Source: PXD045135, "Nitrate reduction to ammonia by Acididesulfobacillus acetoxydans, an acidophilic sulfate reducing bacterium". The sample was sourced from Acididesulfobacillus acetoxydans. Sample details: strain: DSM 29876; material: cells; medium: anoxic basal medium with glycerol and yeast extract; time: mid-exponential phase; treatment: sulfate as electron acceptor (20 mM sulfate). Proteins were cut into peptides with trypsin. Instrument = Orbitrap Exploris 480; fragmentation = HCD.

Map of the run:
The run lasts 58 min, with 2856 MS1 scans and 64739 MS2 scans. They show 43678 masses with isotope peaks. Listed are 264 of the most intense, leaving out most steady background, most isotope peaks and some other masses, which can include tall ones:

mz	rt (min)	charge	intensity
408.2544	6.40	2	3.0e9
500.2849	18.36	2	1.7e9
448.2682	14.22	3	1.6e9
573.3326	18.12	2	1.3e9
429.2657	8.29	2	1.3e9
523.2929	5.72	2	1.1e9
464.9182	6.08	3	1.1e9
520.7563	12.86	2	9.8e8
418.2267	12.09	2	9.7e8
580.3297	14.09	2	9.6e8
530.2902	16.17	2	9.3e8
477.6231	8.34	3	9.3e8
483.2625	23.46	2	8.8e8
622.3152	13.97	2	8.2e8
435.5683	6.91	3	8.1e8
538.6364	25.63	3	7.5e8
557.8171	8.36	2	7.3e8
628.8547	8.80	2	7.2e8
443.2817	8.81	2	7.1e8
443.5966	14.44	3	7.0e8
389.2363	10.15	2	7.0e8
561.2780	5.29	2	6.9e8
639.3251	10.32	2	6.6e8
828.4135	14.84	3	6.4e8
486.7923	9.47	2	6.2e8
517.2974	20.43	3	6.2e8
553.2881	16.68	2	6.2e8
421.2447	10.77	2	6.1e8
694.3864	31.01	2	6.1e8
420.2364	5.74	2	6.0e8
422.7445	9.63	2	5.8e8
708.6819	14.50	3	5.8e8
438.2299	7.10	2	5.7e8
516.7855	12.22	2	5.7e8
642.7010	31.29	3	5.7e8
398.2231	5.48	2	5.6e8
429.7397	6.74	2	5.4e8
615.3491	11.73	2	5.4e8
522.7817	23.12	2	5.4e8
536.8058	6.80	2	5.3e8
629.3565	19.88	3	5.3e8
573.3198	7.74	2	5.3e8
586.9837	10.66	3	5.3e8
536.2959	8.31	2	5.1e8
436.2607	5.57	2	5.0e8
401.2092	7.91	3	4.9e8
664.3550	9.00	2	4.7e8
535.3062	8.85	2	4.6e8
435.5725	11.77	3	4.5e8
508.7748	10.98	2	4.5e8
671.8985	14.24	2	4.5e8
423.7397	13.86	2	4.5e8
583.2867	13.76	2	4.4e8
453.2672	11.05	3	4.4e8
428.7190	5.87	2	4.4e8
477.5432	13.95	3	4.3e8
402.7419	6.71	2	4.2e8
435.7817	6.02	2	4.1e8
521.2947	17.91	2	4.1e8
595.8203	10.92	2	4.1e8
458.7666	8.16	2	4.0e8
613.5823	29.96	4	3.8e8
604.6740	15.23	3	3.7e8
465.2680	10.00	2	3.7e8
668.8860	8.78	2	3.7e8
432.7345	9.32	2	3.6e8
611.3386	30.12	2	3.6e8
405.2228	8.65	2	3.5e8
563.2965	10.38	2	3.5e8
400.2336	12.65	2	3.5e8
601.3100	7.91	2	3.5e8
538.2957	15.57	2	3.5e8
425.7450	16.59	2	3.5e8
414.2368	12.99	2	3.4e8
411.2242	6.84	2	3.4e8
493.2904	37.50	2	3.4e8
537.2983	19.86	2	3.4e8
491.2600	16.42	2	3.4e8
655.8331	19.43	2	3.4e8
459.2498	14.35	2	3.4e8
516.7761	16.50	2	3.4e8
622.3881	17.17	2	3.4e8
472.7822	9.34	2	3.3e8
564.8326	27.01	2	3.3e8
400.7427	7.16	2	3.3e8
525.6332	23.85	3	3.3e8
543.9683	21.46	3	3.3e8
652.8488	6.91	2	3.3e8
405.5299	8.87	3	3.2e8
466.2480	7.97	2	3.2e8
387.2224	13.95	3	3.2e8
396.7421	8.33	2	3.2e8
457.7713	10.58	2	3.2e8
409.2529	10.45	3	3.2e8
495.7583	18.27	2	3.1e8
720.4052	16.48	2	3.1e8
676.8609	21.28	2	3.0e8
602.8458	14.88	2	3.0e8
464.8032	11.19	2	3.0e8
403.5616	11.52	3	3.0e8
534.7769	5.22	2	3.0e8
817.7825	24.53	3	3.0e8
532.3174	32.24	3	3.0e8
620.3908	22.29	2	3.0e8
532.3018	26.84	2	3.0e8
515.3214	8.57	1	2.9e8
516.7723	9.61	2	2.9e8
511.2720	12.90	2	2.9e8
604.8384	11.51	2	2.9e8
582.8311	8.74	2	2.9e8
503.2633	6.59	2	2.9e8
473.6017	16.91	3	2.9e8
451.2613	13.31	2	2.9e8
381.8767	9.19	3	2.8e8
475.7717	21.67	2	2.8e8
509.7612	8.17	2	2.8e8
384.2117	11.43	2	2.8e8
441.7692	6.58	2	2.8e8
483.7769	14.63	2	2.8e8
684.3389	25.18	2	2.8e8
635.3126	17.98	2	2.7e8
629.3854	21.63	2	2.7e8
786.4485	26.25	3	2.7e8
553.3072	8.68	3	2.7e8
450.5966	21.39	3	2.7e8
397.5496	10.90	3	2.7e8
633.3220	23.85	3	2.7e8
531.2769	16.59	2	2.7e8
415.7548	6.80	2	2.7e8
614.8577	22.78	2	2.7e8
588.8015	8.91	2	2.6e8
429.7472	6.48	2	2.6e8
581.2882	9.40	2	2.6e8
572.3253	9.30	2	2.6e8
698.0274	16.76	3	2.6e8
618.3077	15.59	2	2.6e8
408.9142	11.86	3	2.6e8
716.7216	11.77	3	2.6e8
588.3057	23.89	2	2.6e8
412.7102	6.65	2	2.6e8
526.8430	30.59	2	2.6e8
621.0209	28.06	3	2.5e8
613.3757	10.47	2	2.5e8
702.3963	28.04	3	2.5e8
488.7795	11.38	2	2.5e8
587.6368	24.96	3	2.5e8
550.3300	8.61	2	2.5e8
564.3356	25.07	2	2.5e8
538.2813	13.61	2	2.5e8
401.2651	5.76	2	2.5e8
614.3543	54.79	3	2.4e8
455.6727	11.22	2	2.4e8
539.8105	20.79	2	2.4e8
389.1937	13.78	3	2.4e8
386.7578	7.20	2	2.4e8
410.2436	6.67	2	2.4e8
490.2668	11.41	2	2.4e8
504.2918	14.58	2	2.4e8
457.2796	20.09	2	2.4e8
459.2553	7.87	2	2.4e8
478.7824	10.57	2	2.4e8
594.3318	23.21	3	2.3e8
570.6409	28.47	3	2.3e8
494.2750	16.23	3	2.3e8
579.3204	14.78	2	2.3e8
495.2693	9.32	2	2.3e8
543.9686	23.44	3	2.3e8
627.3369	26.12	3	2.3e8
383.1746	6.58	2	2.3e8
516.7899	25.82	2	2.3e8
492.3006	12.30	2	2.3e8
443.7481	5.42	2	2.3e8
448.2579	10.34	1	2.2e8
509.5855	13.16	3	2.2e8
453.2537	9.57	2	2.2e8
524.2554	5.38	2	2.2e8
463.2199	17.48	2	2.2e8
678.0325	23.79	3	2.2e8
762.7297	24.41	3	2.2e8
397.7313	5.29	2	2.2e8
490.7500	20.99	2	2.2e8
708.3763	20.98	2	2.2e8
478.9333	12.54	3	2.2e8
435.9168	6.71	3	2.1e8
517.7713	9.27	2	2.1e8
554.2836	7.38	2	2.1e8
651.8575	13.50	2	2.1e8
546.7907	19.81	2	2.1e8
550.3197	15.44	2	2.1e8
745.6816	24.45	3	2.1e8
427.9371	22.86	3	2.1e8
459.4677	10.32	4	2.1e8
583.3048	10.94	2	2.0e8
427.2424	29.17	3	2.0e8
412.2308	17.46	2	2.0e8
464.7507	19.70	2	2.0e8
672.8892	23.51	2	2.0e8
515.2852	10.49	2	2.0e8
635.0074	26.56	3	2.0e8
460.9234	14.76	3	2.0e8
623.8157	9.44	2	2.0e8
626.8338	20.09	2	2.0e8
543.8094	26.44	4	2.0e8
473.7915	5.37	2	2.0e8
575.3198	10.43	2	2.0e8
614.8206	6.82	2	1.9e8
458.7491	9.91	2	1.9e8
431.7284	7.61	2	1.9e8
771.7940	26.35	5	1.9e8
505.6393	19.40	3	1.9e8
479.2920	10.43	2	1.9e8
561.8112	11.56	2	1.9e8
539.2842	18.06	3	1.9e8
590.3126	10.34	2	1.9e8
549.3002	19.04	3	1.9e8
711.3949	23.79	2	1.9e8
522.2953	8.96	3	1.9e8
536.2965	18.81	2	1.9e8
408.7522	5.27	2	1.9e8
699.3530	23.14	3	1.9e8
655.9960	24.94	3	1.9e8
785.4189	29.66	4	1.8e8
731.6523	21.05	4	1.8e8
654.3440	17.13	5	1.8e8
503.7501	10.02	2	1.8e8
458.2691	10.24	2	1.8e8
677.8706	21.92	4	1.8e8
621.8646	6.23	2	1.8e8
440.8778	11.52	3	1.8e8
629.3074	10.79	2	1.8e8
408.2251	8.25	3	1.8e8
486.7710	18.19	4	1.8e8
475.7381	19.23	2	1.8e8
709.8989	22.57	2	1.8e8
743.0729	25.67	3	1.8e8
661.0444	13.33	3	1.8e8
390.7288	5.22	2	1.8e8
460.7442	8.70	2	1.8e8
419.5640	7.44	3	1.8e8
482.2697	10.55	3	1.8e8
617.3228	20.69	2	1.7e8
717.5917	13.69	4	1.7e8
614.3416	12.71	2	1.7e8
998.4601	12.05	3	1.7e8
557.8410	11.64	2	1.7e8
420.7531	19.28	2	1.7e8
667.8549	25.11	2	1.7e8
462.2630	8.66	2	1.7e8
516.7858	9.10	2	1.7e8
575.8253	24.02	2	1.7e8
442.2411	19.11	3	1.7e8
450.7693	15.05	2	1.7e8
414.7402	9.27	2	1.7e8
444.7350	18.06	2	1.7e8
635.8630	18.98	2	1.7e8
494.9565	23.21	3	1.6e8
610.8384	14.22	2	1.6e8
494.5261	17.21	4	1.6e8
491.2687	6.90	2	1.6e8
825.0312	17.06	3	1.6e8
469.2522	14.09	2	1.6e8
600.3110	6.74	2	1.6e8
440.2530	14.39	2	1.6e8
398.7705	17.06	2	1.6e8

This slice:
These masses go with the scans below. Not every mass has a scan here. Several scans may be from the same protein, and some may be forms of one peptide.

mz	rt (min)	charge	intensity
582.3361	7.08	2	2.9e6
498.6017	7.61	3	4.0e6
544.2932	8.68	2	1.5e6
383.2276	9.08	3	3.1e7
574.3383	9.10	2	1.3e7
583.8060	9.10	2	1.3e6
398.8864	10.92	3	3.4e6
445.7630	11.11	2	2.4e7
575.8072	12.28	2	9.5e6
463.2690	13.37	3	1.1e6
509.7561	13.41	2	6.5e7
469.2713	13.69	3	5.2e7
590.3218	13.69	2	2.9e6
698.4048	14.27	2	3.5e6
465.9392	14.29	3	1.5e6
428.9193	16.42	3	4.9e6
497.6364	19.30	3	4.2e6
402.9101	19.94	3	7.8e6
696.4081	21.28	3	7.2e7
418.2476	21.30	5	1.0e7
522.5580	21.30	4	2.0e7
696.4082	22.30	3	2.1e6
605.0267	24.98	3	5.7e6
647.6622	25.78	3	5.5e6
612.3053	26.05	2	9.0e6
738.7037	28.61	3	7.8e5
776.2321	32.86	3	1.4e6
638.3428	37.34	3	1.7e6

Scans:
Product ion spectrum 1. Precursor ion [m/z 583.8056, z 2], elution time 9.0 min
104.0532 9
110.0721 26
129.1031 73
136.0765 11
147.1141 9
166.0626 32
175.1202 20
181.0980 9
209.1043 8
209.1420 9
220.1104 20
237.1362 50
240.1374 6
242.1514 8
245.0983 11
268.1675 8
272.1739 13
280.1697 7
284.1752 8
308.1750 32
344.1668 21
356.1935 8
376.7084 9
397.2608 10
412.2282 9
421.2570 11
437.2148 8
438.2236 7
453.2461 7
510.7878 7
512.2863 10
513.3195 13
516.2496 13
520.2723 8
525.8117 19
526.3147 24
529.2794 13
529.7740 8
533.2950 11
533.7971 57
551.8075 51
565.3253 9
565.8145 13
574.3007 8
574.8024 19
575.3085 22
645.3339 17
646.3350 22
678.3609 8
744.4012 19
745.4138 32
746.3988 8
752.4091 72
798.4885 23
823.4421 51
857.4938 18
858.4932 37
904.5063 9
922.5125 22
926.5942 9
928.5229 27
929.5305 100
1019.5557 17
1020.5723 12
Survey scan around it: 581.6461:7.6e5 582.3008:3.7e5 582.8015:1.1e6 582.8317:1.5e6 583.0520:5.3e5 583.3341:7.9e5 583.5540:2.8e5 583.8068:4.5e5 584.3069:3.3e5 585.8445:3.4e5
Best hit: M(+15.99)PVAPEHLTR
Match probability: 0.99
Ion assignments:
y1: 175.1202
y4: 526.3147
y6: 752.4091
y6^2+: 376.7084
y7: 823.4421
y7^2+: 412.2282
y8: 922.5125
y9: 1019.5557
b2: 245.0983
b3: 344.1668
y8-H2O: 904.5063
y8-NH3^2+: 453.2461
b2-CH4SO: 181.0980
b3-CH4SO: 280.1697
b8-H2O^2+: 437.2148
precursor-CH4SO^2+: 551.8075
precursor-H2O^2+: 574.8024
int PVA: 268.1675
Imm-M: 104.0532
Imm-H: 110.0721
precursor-H2O^2+ isotope: 575.3085
Probably co-isolated: VHALVNGTPTR, charge 2, m/z 582.83; its peaks: b2 237.1362, b3 308.1750, b4 421.2570, y6 645.3339, y7 744.4012, y8 857.4938, y9 928.5229

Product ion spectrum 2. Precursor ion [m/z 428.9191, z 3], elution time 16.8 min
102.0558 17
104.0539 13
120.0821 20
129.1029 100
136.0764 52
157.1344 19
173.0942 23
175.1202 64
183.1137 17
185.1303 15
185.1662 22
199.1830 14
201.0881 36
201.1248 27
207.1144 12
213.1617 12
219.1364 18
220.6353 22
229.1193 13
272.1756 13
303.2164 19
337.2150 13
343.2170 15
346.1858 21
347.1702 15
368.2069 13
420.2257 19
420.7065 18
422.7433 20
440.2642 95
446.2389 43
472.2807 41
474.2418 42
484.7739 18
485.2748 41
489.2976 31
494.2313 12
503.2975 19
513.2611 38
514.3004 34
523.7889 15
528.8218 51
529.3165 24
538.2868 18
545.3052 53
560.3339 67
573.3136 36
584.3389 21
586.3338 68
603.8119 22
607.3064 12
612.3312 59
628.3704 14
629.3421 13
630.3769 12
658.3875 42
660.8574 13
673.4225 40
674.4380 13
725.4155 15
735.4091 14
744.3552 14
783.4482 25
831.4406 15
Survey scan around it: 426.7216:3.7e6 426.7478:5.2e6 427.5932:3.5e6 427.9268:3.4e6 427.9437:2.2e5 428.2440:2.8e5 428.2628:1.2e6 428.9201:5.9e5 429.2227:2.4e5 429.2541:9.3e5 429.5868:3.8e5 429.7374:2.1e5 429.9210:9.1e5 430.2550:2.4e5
Best hit: GARPMVLAWKR
Match probability: 0.99
Ion assignments:
y1: 175.1202
y2: 303.2164
y3: 489.2976
y4: 560.3339
y5: 673.4225
y5^2+: 337.2150
b5: 513.2611
b6: 612.3312
b7: 725.4155
a6: 584.3389
Imm-M: 104.0539
Probably co-isolated: LNKFPLVQNGR, charge 3, m/z 429.25; its peaks: y3 346.1858, y4 474.2418, b4 503.2975, y5 573.3136, y7 783.4482

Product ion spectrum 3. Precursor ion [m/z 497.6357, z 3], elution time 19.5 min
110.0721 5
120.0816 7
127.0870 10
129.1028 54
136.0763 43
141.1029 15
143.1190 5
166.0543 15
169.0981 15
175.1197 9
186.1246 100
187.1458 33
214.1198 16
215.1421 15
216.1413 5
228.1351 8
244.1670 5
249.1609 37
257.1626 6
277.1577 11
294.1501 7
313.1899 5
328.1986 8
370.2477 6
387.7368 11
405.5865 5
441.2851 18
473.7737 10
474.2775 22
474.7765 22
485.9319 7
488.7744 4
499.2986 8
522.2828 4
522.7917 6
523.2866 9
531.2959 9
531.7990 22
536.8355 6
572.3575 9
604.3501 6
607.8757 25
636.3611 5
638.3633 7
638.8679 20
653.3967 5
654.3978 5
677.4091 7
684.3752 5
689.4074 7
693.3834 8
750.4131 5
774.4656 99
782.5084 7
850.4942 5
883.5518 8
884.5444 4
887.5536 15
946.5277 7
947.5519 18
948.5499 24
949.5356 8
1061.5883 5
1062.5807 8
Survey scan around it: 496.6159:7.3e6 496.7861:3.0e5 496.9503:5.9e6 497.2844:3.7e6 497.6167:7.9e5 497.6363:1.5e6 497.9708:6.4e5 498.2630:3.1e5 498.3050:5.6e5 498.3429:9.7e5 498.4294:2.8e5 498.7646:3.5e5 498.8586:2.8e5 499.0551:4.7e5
Best hit: LYAAGKIPGGFIKR
Match probability: 0.99
Ion assignments:
y1: 175.1197
y6: 677.4091
y7: 774.4656
y7^2+: 387.7368
y8: 887.5536
y10^2+: 536.8355
y11^2+: 572.3575
y12^2+: 607.8757
y12^3+: 405.5865
y13^2+: 689.4074
b2: 277.1577
b6: 604.3501
a2: 249.1609
int AGK: 257.1626
int AAGK: 328.1986
int AGKI: 370.2477
Imm-F: 120.0816
Imm-Y: 136.0763

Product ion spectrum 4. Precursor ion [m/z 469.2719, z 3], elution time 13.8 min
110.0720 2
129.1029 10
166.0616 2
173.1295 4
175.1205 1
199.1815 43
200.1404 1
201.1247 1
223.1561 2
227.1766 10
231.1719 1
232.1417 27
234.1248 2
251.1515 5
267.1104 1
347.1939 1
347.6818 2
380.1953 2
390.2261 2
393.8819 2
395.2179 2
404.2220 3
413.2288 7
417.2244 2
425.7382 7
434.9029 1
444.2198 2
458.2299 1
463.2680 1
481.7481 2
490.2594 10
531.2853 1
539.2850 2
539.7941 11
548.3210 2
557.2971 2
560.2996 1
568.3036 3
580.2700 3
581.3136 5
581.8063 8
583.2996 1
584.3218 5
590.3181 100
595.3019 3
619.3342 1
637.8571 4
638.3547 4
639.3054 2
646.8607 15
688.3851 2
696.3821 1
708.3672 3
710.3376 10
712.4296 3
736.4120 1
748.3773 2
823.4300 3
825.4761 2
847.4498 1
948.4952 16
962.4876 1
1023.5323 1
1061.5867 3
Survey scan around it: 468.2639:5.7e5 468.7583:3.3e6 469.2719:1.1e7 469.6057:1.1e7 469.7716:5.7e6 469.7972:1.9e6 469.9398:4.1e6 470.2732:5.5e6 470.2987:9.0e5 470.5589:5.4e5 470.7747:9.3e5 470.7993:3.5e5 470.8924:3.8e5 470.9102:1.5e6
Best hit: LITVEHIRPDGR
Match probability: 0.99
Ion assignments:
y1: 175.1205
y2: 232.1417
y4: 444.2198
y7^2+: 425.7382
y8^2+: 490.2594
y9^2+: 539.7941
y10^2+: 590.3181
y10^3+: 393.8819
y11^2+: 646.8607
b2: 227.1766
y5-NH3: 583.2996
y6-NH3: 696.3821
y7-NH3^2+: 417.2244
y8-NH3: 962.4876
y8-NH3^2+: 481.7481
y9-NH3^2+: 531.2853
y10-H2O^2+: 581.3136
y10-NH3^2+: 581.8063
y11-H2O^2+: 637.8571
a2: 199.1815
precursor-H2O^3+: 463.2680
int TV-CO: 173.1295
int TV: 201.1247
int HI-CO: 223.1561
int HI: 251.1515
int EH: 267.1104
int EHI: 380.1953
Imm-H: 110.0720
y11-H2O^2+ isotope: 638.3547

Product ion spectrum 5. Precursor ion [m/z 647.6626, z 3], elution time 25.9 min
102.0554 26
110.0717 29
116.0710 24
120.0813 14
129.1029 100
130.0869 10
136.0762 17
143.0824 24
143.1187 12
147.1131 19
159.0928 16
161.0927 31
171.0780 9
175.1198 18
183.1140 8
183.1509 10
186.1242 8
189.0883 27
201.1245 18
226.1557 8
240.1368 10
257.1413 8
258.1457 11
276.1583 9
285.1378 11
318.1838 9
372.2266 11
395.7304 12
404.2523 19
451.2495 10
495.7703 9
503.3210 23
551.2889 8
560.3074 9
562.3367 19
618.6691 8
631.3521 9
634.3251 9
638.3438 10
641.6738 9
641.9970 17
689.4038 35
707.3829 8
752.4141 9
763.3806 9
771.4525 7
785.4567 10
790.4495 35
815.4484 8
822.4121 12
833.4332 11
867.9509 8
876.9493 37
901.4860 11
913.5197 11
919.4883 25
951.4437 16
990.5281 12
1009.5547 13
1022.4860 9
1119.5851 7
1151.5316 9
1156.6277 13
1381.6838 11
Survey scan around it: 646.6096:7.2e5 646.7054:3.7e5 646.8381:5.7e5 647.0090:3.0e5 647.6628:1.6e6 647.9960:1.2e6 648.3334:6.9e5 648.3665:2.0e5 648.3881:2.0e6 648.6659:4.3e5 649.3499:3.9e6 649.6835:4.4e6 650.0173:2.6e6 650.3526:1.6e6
Best hit: STSGKVFDEAETWVKEK
Match probability: 0.99
Ion assignments:
y1: 147.1131
y2: 276.1583
y3: 404.2523
y4: 503.3210
y5: 689.4038
y6: 790.4495
y6^2+: 395.7304
y7: 919.4883
y8: 990.5281
y8^2+: 495.7703
y9: 1119.5851
y11: 1381.6838
y14^2+: 833.4332
y15^2+: 876.9493
b2: 189.0883
b6: 560.3074
b7: 707.3829
b8: 822.4121
b9: 951.4437
b10: 1022.4860
b11: 1151.5316
y1-H2O: 129.1029
y1-NH3: 130.0869
y2-H2O: 258.1457
y7-H2O: 901.4860
y7-H2O^2+: 451.2495
y9-H2O^2+: 551.2889
y15-H2O^2+: 867.9509
b2-H2O: 171.0780
a2: 161.0927
precursor-NH3^3+: 641.9970
int GK: 186.1242
int SGKV: 372.2266
Imm-E: 102.0554
Imm-F: 120.0813
Imm-W: 159.0928

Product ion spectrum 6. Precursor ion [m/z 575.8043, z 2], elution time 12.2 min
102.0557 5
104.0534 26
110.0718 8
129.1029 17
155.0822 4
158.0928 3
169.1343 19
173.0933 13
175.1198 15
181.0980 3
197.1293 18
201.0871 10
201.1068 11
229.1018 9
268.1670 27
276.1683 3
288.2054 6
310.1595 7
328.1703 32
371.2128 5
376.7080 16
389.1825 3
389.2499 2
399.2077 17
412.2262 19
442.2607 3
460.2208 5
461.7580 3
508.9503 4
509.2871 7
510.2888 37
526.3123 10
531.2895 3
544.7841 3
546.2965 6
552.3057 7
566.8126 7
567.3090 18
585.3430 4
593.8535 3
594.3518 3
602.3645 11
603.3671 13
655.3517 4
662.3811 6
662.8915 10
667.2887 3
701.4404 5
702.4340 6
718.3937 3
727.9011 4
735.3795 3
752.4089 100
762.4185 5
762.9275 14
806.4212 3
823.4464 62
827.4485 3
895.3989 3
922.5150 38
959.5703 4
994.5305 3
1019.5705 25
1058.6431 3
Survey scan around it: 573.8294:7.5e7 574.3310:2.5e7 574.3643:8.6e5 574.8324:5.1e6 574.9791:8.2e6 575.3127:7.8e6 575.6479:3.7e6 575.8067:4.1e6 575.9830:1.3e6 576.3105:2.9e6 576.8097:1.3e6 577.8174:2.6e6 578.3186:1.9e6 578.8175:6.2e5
Compared with scan 1, the neutral mass is about 16.00 Da lighter. Shared peaks include that scan's y1, y4, y6, y6^2+, y7, y7^2+, y8 and y9. Moved by the same mass: that scan's b2 to 229.1018, b3 to 328.1703.
Best hit: MPVAPEHLTR
Match probability: 0.90
Ion assignments:
y1: 175.1198
y2: 276.1683
y3: 389.2499
y4: 526.3123
y5: 655.3517
y6: 752.4089
y6^2+: 376.7080
y7: 823.4464
y7^2+: 412.2262
y8: 922.5150
y8^2+: 461.7580
y9: 1019.5705
y9^2+: 510.2888
b2: 229.1018
b3: 328.1703
b4: 399.2077
y1-NH3: 158.0928
y4-NH3: 509.2871
y6-NH3: 735.3795
y7-NH3: 806.4212
b3-H2O: 310.1595
a2: 201.1068
a4: 371.2128
int PV-CO: 169.1343
int PV: 197.1293
int PVA: 268.1670
Imm-E: 102.0557
Imm-M: 104.0534
Imm-H: 110.0718

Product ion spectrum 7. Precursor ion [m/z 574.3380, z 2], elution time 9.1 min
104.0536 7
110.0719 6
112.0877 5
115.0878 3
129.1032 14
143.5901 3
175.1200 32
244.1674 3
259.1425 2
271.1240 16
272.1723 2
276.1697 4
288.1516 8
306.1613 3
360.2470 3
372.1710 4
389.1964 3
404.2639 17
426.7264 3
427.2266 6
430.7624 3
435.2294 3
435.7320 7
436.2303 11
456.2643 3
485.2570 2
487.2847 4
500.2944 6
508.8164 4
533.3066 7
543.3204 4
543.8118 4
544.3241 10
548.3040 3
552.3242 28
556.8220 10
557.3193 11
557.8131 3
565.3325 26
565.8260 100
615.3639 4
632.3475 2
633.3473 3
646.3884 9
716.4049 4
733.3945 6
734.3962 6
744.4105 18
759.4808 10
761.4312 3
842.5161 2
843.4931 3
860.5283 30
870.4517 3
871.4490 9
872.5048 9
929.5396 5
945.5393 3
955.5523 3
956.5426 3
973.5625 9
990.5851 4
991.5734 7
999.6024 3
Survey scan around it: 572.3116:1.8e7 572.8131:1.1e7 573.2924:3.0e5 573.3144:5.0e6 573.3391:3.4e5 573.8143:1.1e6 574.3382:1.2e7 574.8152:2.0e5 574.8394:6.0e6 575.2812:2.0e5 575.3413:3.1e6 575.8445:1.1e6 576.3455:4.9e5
Best hit: MRTLLEKTR
Match probability: 0.99
Ion assignments:
y1: 175.1200
y2: 276.1697
y3: 404.2639
y4: 533.3066
y5: 646.3884
y6: 759.4808
y7: 860.5283
y7^2+: 430.7624
y8^2+: 508.8164
b2: 288.1516
b3: 389.1964
b5: 615.3639
b6: 744.4105
b7: 872.5048
b8: 973.5625
b8^2+: 487.2847
y2-NH3: 259.1425
y7-H2O: 842.5161
y7-NH3: 843.4931
y8-NH3: 999.6024
y8-NH3^2+: 500.2944
b2-NH3: 271.1240
b3-NH3: 372.1710
b4-NH3: 485.2570
b8-H2O: 955.5523
b8-NH3: 956.5426
precursor-H2O^2+: 565.3325
precursor-NH3^2+: 565.8260
Imm-M: 104.0536
Imm-R-NH3: 112.0877

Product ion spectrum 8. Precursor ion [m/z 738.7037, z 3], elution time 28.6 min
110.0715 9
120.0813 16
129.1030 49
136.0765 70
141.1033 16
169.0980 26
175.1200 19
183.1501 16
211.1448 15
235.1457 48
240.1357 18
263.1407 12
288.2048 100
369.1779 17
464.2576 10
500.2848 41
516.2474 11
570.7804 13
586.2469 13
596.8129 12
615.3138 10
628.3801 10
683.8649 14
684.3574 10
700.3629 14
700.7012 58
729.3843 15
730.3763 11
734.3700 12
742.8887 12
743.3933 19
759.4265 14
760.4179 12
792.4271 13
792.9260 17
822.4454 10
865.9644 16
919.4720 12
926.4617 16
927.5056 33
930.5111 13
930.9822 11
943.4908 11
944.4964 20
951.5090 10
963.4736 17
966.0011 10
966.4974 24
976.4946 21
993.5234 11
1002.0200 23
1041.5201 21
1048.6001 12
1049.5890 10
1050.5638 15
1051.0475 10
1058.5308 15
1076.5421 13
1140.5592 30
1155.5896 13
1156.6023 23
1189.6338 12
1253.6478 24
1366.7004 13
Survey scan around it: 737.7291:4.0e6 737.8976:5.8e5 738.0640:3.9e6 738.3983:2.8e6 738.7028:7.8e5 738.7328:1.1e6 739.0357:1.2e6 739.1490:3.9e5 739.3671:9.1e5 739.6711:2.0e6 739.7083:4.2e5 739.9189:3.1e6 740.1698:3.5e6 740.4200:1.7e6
Best hit: VYDENNLLIVDNFM(+15.99)NKTR
Match probability: 0.90
Ion assignments:
y1: 175.1200
y7: 926.4617
y9: 1140.5592
y9^2+: 570.7804
y10: 1253.6478
y11: 1366.7004
y11^2+: 683.8649
y16^2+: 976.4946
b2: 263.1407
y4-H2O: 500.2848
y10-CH4SO: 1189.6338
b10-H2O: 1155.5896
b10-NH3: 1156.6023
a2: 235.1457
Imm-F: 120.0813
Imm-Y: 136.0765

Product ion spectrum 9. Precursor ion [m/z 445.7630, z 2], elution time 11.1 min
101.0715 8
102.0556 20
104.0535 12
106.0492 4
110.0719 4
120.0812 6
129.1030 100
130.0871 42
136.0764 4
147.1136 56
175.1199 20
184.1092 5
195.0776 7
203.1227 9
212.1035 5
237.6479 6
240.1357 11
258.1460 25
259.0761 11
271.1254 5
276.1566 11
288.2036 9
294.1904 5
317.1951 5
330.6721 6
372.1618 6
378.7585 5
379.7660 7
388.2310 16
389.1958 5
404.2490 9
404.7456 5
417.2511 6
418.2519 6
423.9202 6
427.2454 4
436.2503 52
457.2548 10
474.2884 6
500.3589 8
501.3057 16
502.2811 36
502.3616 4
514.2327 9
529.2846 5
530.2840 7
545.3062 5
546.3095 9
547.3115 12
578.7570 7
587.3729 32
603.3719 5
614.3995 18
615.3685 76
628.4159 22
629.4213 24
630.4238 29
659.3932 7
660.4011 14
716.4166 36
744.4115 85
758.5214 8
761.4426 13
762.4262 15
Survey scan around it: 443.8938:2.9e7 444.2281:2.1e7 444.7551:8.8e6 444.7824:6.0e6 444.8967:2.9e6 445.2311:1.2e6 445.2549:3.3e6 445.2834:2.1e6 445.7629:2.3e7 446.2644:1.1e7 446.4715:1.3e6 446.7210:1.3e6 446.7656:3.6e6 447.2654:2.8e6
Relative to scan 7, the neutral mass is about 257.15 Da lighter. Shared peaks include scan 7's b3, b5 and b6. Moved by the same mass: scan 7's y3 to 147.1136 (y1 here), y4 to 276.1566 (y2 here), y7 to 603.3719 (y5 here).
Best hit: MRTLLEK
Match probability: 0.98
Ion assignments:
y1: 147.1136
y2: 276.1566
y5: 603.3719
b3: 389.1958
b4: 502.2811
b5: 615.3685
b6: 744.4115
y1-H2O: 129.1030
y1-NH3: 130.0871
y2-H2O: 258.1460
b2-NH3: 271.1254
a4: 474.2884
a5: 587.3729
a6: 716.4166
Imm-E: 102.0556
Imm-M: 104.0535

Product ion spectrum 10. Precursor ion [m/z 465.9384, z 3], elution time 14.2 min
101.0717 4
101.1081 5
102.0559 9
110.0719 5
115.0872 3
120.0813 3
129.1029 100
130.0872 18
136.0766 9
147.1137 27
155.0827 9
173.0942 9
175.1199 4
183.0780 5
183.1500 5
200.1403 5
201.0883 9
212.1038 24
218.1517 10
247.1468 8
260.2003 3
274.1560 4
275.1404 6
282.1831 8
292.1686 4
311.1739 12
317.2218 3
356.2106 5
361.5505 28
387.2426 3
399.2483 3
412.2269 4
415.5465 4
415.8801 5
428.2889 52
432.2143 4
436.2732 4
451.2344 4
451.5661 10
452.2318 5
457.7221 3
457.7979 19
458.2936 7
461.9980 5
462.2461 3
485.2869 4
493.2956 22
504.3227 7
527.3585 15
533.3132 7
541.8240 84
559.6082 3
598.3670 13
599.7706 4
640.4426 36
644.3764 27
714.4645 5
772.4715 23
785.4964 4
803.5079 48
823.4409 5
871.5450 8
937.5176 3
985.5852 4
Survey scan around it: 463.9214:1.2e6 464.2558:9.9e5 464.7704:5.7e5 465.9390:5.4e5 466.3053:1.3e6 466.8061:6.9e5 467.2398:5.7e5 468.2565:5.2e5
Best hit: EALPNVKGAQAGLK
Match probability: 0.99
Ion assignments:
y1: 147.1137
y2: 260.2003
y3: 317.2218
y7: 644.3764
y8: 772.4715
y9: 871.5450
y9^2+: 436.2732
y10: 985.5852
y10^2+: 493.2956
y11^2+: 541.8240
y11^3+: 361.5505
y12^2+: 598.3670
y12^3+: 399.2483
b2: 201.0883
y1-H2O: 129.1029
y1-NH3: 130.0872
y11-NH3^2+: 533.3132
b2-H2O: 183.0780
a1: 102.0559
a2: 173.0942
int ALP: 282.1831
int PNV: 311.1739
Imm-Q: 101.0717
Imm-K: 101.1081
Probably co-isolated: KYLVPLAK, charge 2, m/z 466.31; its peaks: y2 218.1517, b2 292.1686, y4 428.2889, b4 504.3227, y5 527.3585, y6 640.4426, b6 714.4645, b7 785.4964, y7 803.5079

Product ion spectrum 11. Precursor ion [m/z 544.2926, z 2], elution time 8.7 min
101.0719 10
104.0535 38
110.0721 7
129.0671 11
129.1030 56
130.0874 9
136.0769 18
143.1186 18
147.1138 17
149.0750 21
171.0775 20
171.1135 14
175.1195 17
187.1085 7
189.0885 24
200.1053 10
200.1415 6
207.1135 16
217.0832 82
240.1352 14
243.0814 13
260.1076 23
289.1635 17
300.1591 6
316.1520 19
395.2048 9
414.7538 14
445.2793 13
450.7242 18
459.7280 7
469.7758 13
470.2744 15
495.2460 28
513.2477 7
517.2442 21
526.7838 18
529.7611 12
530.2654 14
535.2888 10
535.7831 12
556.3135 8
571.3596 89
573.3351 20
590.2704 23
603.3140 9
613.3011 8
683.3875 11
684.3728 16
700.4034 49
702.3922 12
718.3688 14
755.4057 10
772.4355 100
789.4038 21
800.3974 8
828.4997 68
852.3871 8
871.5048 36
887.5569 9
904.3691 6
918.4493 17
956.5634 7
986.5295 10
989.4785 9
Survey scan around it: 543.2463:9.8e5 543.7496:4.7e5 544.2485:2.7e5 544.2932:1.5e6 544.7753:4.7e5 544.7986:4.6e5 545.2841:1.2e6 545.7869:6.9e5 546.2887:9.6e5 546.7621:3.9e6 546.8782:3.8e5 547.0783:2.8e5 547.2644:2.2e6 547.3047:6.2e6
Best hit: TDVAQQNALK
Match probability: 0.99
Ion assignments:
y1: 147.1138
y4: 445.2793
y5: 573.3351
y7: 772.4355
y8: 871.5048
y9: 986.5295
b2: 217.0832
b3: 316.1520
y1-H2O: 129.1030
y1-NH3: 130.0874
y5-NH3: 556.3135
y6-NH3: 684.3728
y7-NH3: 755.4057
a2: 189.0885
precursor-H2O^2+: 535.2888
precursor-NH3^2+: 535.7831
Imm-Q: 101.0719

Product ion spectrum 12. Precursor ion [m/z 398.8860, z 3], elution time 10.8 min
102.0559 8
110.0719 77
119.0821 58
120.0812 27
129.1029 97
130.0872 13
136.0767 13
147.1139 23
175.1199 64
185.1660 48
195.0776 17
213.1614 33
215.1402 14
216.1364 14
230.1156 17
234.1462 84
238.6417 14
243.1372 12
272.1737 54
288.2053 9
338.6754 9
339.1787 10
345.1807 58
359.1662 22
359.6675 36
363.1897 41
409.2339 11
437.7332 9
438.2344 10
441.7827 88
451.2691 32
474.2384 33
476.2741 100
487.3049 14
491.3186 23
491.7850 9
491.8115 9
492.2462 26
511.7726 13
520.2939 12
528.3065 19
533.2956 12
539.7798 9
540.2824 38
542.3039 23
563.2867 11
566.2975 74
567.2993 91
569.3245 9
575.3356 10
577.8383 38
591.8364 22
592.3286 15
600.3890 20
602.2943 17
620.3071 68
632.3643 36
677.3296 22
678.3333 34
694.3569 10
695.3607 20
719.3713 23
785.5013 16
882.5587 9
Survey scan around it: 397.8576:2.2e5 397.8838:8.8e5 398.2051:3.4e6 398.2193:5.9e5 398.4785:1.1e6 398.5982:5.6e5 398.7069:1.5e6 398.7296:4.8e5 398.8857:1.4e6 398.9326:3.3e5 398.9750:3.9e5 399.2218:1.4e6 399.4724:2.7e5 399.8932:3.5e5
Best hit: KFESAGVIESK
Match probability: 0.99
Ion assignments:
y1: 147.1139
y2: 234.1462
y3: 363.1897
y4: 476.2741
y4^2+: 238.6417
y5: 575.3356
y6: 632.3643
b4: 492.2462
b5: 563.2867
b6: 620.3071
b7: 719.3713
y1-H2O: 129.1029
y1-NH3: 130.0872
y2-H2O: 216.1364
y3-H2O: 345.1807
b4-H2O: 474.2384
b6-H2O: 602.2943
Imm-E: 102.0559
Imm-F: 120.0812

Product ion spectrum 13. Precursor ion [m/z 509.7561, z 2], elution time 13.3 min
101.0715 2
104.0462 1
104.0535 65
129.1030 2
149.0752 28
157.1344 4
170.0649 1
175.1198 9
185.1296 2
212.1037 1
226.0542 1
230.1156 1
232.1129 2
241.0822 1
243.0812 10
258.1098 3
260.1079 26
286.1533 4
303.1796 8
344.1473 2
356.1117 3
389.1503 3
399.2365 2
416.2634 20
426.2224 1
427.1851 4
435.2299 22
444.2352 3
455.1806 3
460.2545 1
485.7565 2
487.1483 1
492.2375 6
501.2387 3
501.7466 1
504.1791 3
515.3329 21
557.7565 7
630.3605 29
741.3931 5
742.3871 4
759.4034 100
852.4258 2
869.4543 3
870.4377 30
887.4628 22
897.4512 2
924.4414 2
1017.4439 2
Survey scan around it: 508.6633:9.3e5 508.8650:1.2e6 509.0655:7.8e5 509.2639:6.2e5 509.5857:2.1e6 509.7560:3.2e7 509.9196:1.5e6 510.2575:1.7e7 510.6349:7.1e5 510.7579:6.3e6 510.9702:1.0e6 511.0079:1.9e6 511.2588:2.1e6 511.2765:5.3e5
Best hit: MQEDVLQR
Match probability: 0.99
Ion assignments:
y1: 175.1198
y2: 303.1796
y3: 416.2634
y4: 515.3329
y5: 630.3605
y6: 759.4034
y7: 887.4628
y7^2+: 444.2352
b2: 260.1079
b3: 389.1503
b4: 504.1791
y2-NH3: 286.1533
y3-NH3: 399.2365
y6-H2O: 741.3931
y7-H2O: 869.4543
y7-NH3: 870.4377
y7-H2O^2+: 435.2299
b2-NH3: 243.0812
b4-NH3: 487.1483
a2: 232.1129
precursor-NH3^2+: 501.2387
int QE-CO: 230.1156
int QE: 258.1098
int EDV: 344.1473
Imm-Q: 101.0715
Imm-M: 104.0535

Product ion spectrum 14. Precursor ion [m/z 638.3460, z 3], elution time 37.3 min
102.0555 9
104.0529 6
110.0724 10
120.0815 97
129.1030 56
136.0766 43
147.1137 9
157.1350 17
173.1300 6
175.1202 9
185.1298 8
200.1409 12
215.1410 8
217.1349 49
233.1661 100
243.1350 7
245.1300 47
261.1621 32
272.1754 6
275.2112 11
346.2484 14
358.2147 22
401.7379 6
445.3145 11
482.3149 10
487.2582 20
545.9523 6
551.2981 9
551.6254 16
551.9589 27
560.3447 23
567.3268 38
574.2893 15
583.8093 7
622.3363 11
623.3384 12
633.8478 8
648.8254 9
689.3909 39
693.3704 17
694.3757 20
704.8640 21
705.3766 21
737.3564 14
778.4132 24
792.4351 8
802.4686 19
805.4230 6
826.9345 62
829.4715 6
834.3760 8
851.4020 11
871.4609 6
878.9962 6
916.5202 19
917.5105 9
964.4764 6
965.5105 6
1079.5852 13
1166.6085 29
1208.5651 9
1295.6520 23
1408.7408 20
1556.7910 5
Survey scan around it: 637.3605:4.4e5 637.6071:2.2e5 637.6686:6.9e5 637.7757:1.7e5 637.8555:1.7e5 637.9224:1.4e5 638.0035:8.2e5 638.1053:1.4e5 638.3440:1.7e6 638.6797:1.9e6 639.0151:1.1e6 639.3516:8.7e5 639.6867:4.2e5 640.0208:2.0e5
Best hit: LFPFLESYNLEDVAKK
Match probability: 0.99
Ion assignments:
y1: 147.1137
y2: 275.2112
y3: 346.2484
y4: 445.3145
y5: 560.3447
y6: 689.3909
y7: 802.4686
y7^2+: 401.7379
y8: 916.5202
y9: 1079.5852
y10: 1166.6085
y10^2+: 583.8093
y11: 1295.6520
y12: 1408.7408
y12^2+: 704.8640
y13^2+: 778.4132
y14^2+: 826.9345
y14^3+: 551.6254
b2: 261.1621
b3: 358.2147
y1-H2O: 129.1030
a2: 233.1661
int AK: 200.1409
int LE-CO: 215.1410
int FP-CO: 217.1349
int LE: 243.1350
int FP: 245.1300
int PFLE: 487.2582
int PFLES: 574.2893
int PFLESY: 737.3564
Imm-E: 102.0555
Imm-F: 120.0815
Imm-Y: 136.0766
y14^3+ isotope: 551.9589

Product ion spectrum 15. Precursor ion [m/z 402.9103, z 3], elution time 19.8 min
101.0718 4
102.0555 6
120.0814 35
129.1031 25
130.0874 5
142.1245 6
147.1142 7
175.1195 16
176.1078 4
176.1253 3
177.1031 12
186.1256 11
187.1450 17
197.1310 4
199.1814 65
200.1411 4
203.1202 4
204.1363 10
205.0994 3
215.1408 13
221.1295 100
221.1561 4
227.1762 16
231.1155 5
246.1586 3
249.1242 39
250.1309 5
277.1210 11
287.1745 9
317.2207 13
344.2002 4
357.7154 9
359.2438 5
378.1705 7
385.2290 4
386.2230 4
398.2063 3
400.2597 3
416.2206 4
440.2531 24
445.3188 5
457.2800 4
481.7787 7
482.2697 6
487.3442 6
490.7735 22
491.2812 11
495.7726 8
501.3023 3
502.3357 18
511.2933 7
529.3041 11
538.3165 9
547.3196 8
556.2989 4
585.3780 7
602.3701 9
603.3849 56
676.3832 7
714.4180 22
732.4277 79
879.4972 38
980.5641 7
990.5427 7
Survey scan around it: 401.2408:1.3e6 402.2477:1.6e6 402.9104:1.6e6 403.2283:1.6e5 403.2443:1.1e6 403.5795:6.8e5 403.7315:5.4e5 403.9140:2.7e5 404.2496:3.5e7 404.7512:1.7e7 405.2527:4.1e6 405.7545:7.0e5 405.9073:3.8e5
Best hit: ILTFETGKIGK
Match probability: 0.99
Ion assignments:
y1: 147.1142
y2: 204.1363
y3: 317.2207
y4: 445.3188
y5: 502.3357
y6: 603.3849
y7: 732.4277
y8: 879.4972
y8^2+: 440.2531
y9^2+: 490.7735
y10^2+: 547.3196
b2: 227.1762
y1-H2O: 129.1031
y1-NH3: 130.0874
y2-H2O: 186.1256
y6-H2O: 585.3780
y7-H2O: 714.4180
y7-H2O^2+: 357.7154
y9-NH3^2+: 482.2697
y10-H2O^2+: 538.3165
b4-H2O: 457.2800
a2: 199.1814
int LT-CO: 187.1450
int LT-H2O: 197.1310
int LT: 215.1408
int TF-CO: 221.1295
int TF-H2O: 231.1155
int TF: 249.1242
int FE: 277.1210
int TGK: 287.1745
int TFE: 378.1705
int TGKI: 400.2597
Imm-E: 102.0555
Imm-F: 120.0814

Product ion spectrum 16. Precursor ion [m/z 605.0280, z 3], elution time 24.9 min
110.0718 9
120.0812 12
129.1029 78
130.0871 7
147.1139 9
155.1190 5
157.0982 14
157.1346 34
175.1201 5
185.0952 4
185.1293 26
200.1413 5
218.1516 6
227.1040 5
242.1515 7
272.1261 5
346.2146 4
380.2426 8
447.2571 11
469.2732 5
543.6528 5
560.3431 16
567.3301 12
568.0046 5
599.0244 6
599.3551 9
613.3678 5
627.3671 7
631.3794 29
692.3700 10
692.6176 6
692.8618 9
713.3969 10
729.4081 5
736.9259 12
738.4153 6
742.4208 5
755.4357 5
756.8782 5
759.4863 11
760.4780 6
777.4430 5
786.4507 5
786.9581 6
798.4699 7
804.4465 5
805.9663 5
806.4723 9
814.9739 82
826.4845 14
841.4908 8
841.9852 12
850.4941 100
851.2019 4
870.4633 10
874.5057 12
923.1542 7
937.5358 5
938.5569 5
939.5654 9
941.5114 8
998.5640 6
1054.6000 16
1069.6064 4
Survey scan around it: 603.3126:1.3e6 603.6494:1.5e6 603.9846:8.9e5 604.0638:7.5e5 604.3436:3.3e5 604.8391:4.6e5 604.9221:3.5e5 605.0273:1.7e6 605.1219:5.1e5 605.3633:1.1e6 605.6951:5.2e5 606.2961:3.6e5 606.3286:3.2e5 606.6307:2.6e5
Best hit: IAGVSREILDKALTQAK
Match probability: 0.99
Ion assignments:
y1: 147.1139
y2: 218.1516
y3: 346.2146
y4: 447.2571
y5: 560.3431
y6: 631.3794
y7: 759.4863
y7^2+: 380.2426
y8: 874.5057
y13^2+: 736.9259
y15^2+: 814.9739
y15^3+: 543.6528
y16^2+: 850.4941
b2: 185.1293
b3: 242.1515
b7: 713.3969
b8: 826.4845
b9: 939.5654
b10: 1054.6000
b12^2+: 627.3671
b15^2+: 798.4699
y1-H2O: 129.1029
y1-NH3: 130.0871
y2-H2O: 200.1413
y6-H2O: 613.3678
y15-H2O^2+: 805.9663
y15-NH3^2+: 806.4723
y16-H2O^2+: 841.4908
y16-NH3^2+: 841.9852
b6-NH3: 567.3301
a2: 157.1346
precursor-H2O^3+: 599.0244
precursor-NH3^3+: 599.3551
int GV: 157.0982

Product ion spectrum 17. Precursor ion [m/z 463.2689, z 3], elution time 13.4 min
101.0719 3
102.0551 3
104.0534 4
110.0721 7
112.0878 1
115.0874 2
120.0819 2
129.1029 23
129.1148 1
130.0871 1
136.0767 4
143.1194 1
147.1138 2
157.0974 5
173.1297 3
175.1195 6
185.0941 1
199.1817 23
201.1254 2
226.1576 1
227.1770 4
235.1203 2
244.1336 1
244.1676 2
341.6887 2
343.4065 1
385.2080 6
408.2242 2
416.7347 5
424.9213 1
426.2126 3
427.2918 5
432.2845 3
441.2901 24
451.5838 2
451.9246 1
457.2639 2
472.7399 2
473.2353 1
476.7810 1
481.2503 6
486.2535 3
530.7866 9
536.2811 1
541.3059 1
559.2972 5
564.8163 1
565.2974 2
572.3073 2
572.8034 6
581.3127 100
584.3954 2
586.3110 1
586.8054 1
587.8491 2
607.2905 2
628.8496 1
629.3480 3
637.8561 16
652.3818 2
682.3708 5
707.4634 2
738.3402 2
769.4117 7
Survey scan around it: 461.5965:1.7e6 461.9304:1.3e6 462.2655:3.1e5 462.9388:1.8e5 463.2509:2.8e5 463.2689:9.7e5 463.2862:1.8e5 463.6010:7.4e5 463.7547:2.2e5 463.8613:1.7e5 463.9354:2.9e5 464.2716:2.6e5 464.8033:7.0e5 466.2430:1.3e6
Relative to scan 4, the neutral mass is about 18.01 Da lighter. Shared peaks include scan 4's b2 and y1. Moved by the same mass, divided by the ion's charge: that scan's y4 to 426.2126, y7^2+ to 416.7347, y8^2+ to 481.2503, y9^2+ to 530.7866, y10^2+ to 581.3127.
Best hit: LITVEHIRPD(-18.01)GR
Match probability: 0.85
Ion assignments:
y1: 175.1195
y4: 426.2126
y7^2+: 416.7347
y8^2+: 481.2503
y9^2+: 530.7866
y10^2+: 581.3127
y11^2+: 637.8561
b2: 227.1770
b4: 427.2918
y7-NH3^2+: 408.2242
y8-NH3^2+: 472.7399
y10-H2O^2+: 572.3073
y10-NH3^2+: 572.8034
y11-H2O^2+: 628.8496
y11-NH3^2+: 629.3480
a2: 199.1817
precursor-H2O^3+: 457.2639
int TV-CO: 173.1297
int TV: 201.1254
Imm-E: 102.0551
Imm-H: 110.0721
Imm-R-NH3: 112.0878
Imm-R: 129.1148

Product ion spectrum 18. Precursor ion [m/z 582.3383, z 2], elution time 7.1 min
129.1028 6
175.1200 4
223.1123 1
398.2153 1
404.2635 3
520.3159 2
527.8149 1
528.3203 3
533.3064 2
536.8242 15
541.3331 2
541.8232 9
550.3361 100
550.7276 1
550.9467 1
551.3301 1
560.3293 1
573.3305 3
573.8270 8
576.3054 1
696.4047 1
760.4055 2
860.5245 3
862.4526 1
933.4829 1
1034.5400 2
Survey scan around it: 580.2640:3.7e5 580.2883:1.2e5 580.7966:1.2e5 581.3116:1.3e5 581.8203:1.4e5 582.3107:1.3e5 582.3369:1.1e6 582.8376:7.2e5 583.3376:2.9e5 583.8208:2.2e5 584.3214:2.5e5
Compared with scan 7, this peptide measures about 16.00 Da heavier. The peaks in common include that scan's y1, y3, y4 and y7. Shifted by that mass: scan 7's b6 to 760.4055.
Best hit: M(+15.99)RTLLEKTR
Match probability: 0.90
Ion assignments:
y1: 175.1200
y3: 404.2635
y4: 533.3064
y7: 860.5245
b6: 760.4055
b6-CH4SO: 696.4047
precursor-CH4SO^2+: 550.3361
precursor-H2O^2+: 573.3305
precursor-NH3^2+: 573.8270

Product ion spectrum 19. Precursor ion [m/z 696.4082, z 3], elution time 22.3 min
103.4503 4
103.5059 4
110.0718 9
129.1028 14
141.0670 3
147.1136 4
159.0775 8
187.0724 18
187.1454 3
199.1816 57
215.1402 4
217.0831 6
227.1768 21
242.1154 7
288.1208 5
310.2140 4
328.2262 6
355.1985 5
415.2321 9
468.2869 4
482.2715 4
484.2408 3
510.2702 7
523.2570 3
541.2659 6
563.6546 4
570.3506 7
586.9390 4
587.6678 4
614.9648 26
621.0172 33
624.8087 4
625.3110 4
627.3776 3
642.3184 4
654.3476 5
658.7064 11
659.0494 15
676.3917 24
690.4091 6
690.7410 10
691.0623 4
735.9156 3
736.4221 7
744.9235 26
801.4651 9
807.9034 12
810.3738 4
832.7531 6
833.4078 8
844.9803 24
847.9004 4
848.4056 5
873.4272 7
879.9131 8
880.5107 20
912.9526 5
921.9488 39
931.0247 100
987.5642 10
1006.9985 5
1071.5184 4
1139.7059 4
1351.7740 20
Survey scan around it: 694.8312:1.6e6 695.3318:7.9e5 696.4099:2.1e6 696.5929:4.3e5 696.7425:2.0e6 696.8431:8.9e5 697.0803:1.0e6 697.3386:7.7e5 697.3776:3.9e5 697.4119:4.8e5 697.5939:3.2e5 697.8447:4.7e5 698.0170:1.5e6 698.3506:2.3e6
Best hit: IITASIHPDKIRDVIGPGGK
Match probability: 0.99
Ion assignments:
y1: 147.1136
y5: 415.2321
y11: 1139.7059
y11^2+: 570.3506
y13: 1351.7740
y13^2+: 676.3917
y14^2+: 744.9235
y15^2+: 801.4651
y16^2+: 844.9803
y18^2+: 931.0247
y18^3+: 621.0172
y19^2+: 987.5642
b2: 227.1768
b3: 328.2262
y1-H2O: 129.1028
y14-H2O^2+: 735.9156
b3-H2O: 310.2140
b5-H2O: 468.2869
a2: 199.1816
precursor-H2O^3+: 690.4091
int AS-H2O: 141.0670
int AS: 159.0775
int IT-CO: 187.1454
int IT: 215.1402
Imm-H: 110.0718
precursor-H2O^3+ isotope: 690.7410

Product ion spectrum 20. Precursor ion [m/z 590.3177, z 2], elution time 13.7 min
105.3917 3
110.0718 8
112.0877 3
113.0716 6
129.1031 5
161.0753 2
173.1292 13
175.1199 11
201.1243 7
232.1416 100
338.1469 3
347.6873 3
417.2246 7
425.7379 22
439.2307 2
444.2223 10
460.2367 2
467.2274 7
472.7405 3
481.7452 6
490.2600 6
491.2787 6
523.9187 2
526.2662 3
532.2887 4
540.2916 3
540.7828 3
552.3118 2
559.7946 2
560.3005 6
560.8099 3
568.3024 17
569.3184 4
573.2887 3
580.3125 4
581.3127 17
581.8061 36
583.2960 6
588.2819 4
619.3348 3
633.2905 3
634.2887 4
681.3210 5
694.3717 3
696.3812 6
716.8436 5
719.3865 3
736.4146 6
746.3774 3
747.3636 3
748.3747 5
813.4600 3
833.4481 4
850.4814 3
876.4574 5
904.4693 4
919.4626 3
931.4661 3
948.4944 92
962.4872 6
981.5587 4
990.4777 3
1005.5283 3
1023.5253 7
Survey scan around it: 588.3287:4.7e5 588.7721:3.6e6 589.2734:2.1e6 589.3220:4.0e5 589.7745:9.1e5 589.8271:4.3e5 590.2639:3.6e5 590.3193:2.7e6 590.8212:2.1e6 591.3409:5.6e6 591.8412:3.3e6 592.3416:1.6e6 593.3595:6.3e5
Relative to scan 4, the neutral mass is about 226.17 Da lighter. The two peak together, so the shorter may have broken off the longer in the ion source. Recurring here: that scan's y1, y2, y4, y7^2+ and y8^2+.
Best hit: TVEHIRPDGR
Match probability: 0.99
Ion assignments:
y1: 175.1199
y2: 232.1416
y4: 444.2223
y7^2+: 425.7379
y8^2+: 490.2600
b2: 201.1243
b4: 467.2274
b5: 580.3125
b6: 736.4146
b8: 948.4944
y5-NH3: 583.2960
y6-NH3: 696.3812
y7-NH3: 833.4481
y7-NH3^2+: 417.2246
y8-NH3: 962.4872
y8-NH3^2+: 481.7452
b6-NH3: 719.3865
b8-NH3: 931.4661
a2: 173.1292
a4: 439.2307
precursor-H2O^2+: 581.3127
precursor-NH3^2+: 581.8061
Imm-H: 110.0718
Imm-R-NH3: 112.0877

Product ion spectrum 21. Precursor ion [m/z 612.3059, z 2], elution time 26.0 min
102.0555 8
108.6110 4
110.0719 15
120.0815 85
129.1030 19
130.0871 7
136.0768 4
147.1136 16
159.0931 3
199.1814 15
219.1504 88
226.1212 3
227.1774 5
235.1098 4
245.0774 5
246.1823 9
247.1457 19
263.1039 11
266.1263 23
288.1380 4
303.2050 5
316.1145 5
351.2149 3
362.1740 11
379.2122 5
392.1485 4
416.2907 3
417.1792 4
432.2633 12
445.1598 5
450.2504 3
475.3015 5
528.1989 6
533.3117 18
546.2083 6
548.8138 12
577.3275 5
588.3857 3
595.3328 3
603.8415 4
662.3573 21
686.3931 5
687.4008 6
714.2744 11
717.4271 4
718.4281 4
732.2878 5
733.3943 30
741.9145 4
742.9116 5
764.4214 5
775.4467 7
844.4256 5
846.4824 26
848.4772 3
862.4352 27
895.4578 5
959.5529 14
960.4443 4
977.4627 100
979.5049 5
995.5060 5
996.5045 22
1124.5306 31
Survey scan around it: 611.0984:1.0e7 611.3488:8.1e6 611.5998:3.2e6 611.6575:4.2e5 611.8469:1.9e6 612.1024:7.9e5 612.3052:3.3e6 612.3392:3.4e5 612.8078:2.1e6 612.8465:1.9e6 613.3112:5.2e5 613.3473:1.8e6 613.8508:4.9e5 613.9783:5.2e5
Best hit: VFDEAETWVK
Match probability: 0.99
Ion assignments:
y1: 147.1136
y2: 246.1823
y3: 432.2633
y4: 533.3117
y5: 662.3573
y6: 733.3943
y7: 862.4352
y8: 977.4627
y9: 1124.5306
b2: 247.1457
b3: 362.1740
y1-H2O: 129.1030
y1-NH3: 130.0871
y7-H2O: 844.4256
y8-NH3: 960.4443
a2: 219.1504
int FD-CO: 235.1098
int DE: 245.0774
int FD: 263.1039
int TW: 288.1380
int DEA: 316.1145
int FDE: 392.1485
int ETW: 417.1792
int DEAE: 445.1598
Imm-E: 102.0555
Imm-F: 120.0815
Imm-W: 159.0931
Probably co-isolated: AGHLAMDILGVK, charge 2, m/z 612.85; its peaks: b3 266.1263, y3 303.2050, b4 379.2122, y4 416.2907, b5 450.2504, y7 775.4467, y8 846.4824, b10 979.5049

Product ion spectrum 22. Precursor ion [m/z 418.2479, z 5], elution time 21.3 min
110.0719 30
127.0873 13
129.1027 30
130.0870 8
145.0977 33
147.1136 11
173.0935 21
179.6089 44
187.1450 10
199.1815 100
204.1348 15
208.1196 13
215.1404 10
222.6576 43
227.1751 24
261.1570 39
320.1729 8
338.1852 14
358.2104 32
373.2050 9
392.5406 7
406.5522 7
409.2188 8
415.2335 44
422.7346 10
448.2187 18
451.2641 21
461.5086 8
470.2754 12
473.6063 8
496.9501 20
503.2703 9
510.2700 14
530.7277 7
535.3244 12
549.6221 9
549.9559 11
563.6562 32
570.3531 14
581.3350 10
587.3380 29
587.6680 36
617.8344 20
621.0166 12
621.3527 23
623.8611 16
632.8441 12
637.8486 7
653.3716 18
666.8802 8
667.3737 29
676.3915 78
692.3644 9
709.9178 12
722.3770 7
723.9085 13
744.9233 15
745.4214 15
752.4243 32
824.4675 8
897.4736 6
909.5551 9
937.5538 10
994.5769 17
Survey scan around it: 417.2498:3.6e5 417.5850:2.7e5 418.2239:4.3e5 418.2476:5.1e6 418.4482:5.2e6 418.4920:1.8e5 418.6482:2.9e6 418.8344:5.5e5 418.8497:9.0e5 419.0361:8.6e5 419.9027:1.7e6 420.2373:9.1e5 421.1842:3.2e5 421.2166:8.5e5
The same neutral mass as scan 19, in a different charge state. Recurring here: that scan's b2, y1, y5, y11^2+, y13^2+, y14^2+ and y18^3+.
Best hit: IITASIHPDKIRDVIGPGGK
Match probability: 0.99
Ion assignments:
y1: 147.1136
y2: 204.1348
y3: 261.1570
y4: 358.2104
y4^2+: 179.6089
y5: 415.2335
y5^2+: 208.1196
y11^2+: 570.3531
y13^2+: 676.3915
y13^3+: 451.2641
y14^2+: 744.9233
y14^3+: 496.9501
y16^3+: 563.6562
y17^3+: 587.3380
y18^3+: 621.0166
b2: 227.1751
y1-H2O: 129.1027
y1-NH3: 130.0870
y10-NH3: 994.5769
a2: 199.1815
int TA-CO: 145.0977
int TA: 173.0935
int IT-CO: 187.1450
int IT: 215.1404
int SIH-H2O: 320.1729
int SIH: 338.1852
int ASIH: 409.2188
Imm-H: 110.0719
y17^3+ isotope: 587.6680
y18^3+ isotope: 621.3527
y14^2+ isotope: 745.4214

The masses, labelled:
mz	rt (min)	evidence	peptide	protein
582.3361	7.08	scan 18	M(+15.99)RTLLEKTR	codY
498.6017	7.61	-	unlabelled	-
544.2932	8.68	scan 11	TDVAQQNALK	ATPase involved in chromosome partitioning (A0A8S0W5B9)
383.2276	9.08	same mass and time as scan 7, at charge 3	MRTLLEKTR	codY
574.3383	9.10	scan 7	MRTLLEKTR	codY
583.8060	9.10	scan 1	M(+15.99)PVAPEHLTR	ATPase involved in chromosome partitioning (A0A8S0W5B9)
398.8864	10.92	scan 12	KFESAGVIESK	codY
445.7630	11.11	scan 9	MRTLLEK	codY
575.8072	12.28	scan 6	MPVAPEHLTR	ATPase involved in chromosome partitioning (A0A8S0W5B9)
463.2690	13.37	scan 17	LITVEHIRPD(-18.01)GR	pnp
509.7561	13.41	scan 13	MQEDVLQR	pnp
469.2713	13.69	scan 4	LITVEHIRPDGR	pnp
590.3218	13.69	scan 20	TVEHIRPDGR	pnp
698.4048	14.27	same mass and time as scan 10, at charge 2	EALPNVKGAQAGLK	pnp
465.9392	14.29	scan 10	EALPNVKGAQAGLK	pnp
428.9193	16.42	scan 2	GARPMVLAWKR	ATPase involved in chromosome partitioning (A0A8S0W5B9)
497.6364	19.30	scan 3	LYAAGKIPGGFIKR	pnp
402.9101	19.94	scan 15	ILTFETGKIGK	pnp
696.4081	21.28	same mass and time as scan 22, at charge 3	IITASIHPDKIRDVIGPGGK	pnp
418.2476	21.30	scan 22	IITASIHPDKIRDVIGPGGK	pnp
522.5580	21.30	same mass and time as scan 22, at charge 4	IITASIHPDKIRDVIGPGGK	pnp
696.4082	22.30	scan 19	IITASIHPDKIRDVIGPGGK	pnp
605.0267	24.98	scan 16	IAGVSREILDKALTQAK	pnp
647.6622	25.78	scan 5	STSGKVFDEAETWVKEK	Pyridoxal 5'-phosphate synthase (A0A8S0X1T7)
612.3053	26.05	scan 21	VFDEAETWVK	Pyridoxal 5'-phosphate synthase (A0A8S0X1T7)
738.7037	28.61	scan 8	VYDENNLLIVDNFM(+15.99)NKTR	Pyridoxal 5'-phosphate synthase (A0A8S0X1T7)
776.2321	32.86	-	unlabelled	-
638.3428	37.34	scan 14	LFPFLESYNLEDVAKK	ATPase involved in chromosome partitioning (A0A8S0W5B9)

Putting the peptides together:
- Scans 1, 2, 6, 11 and 14: 4 peptides of ATPase involved in chromosome partitioning (DEACI_0310, A0A8S0W5B9). These scans cover residues 243-252, 522-537, 633-642 and 883-893 of its 896 residues.
- Scans 3, 4, 10, 13, 15, 16, 17, 19, 20 and 22: 8 peptides of Polyribonucleotide nucleotidyltransferase (pnp, A0A8S0WH99). These scans cover residues 1-8, 16-26, 68-81, 313-324, 516-532, 560-579 and 702-715 of its 718 residues.
- Scans 5, 8 and 21: 3 peptides of Pyridoxal 5'-phosphate synthase (DEACI_2119, A0A8S0X1T7). These scans cover residues 39-56 and 87-103 of its 133 residues.
- Scans 7, 9, 12 and 18: 3 peptides of Global transcriptional regulator CodY (codY, A0A8S0XCK3). These scans cover residues 1-9 and 225-235 of its 262 residues.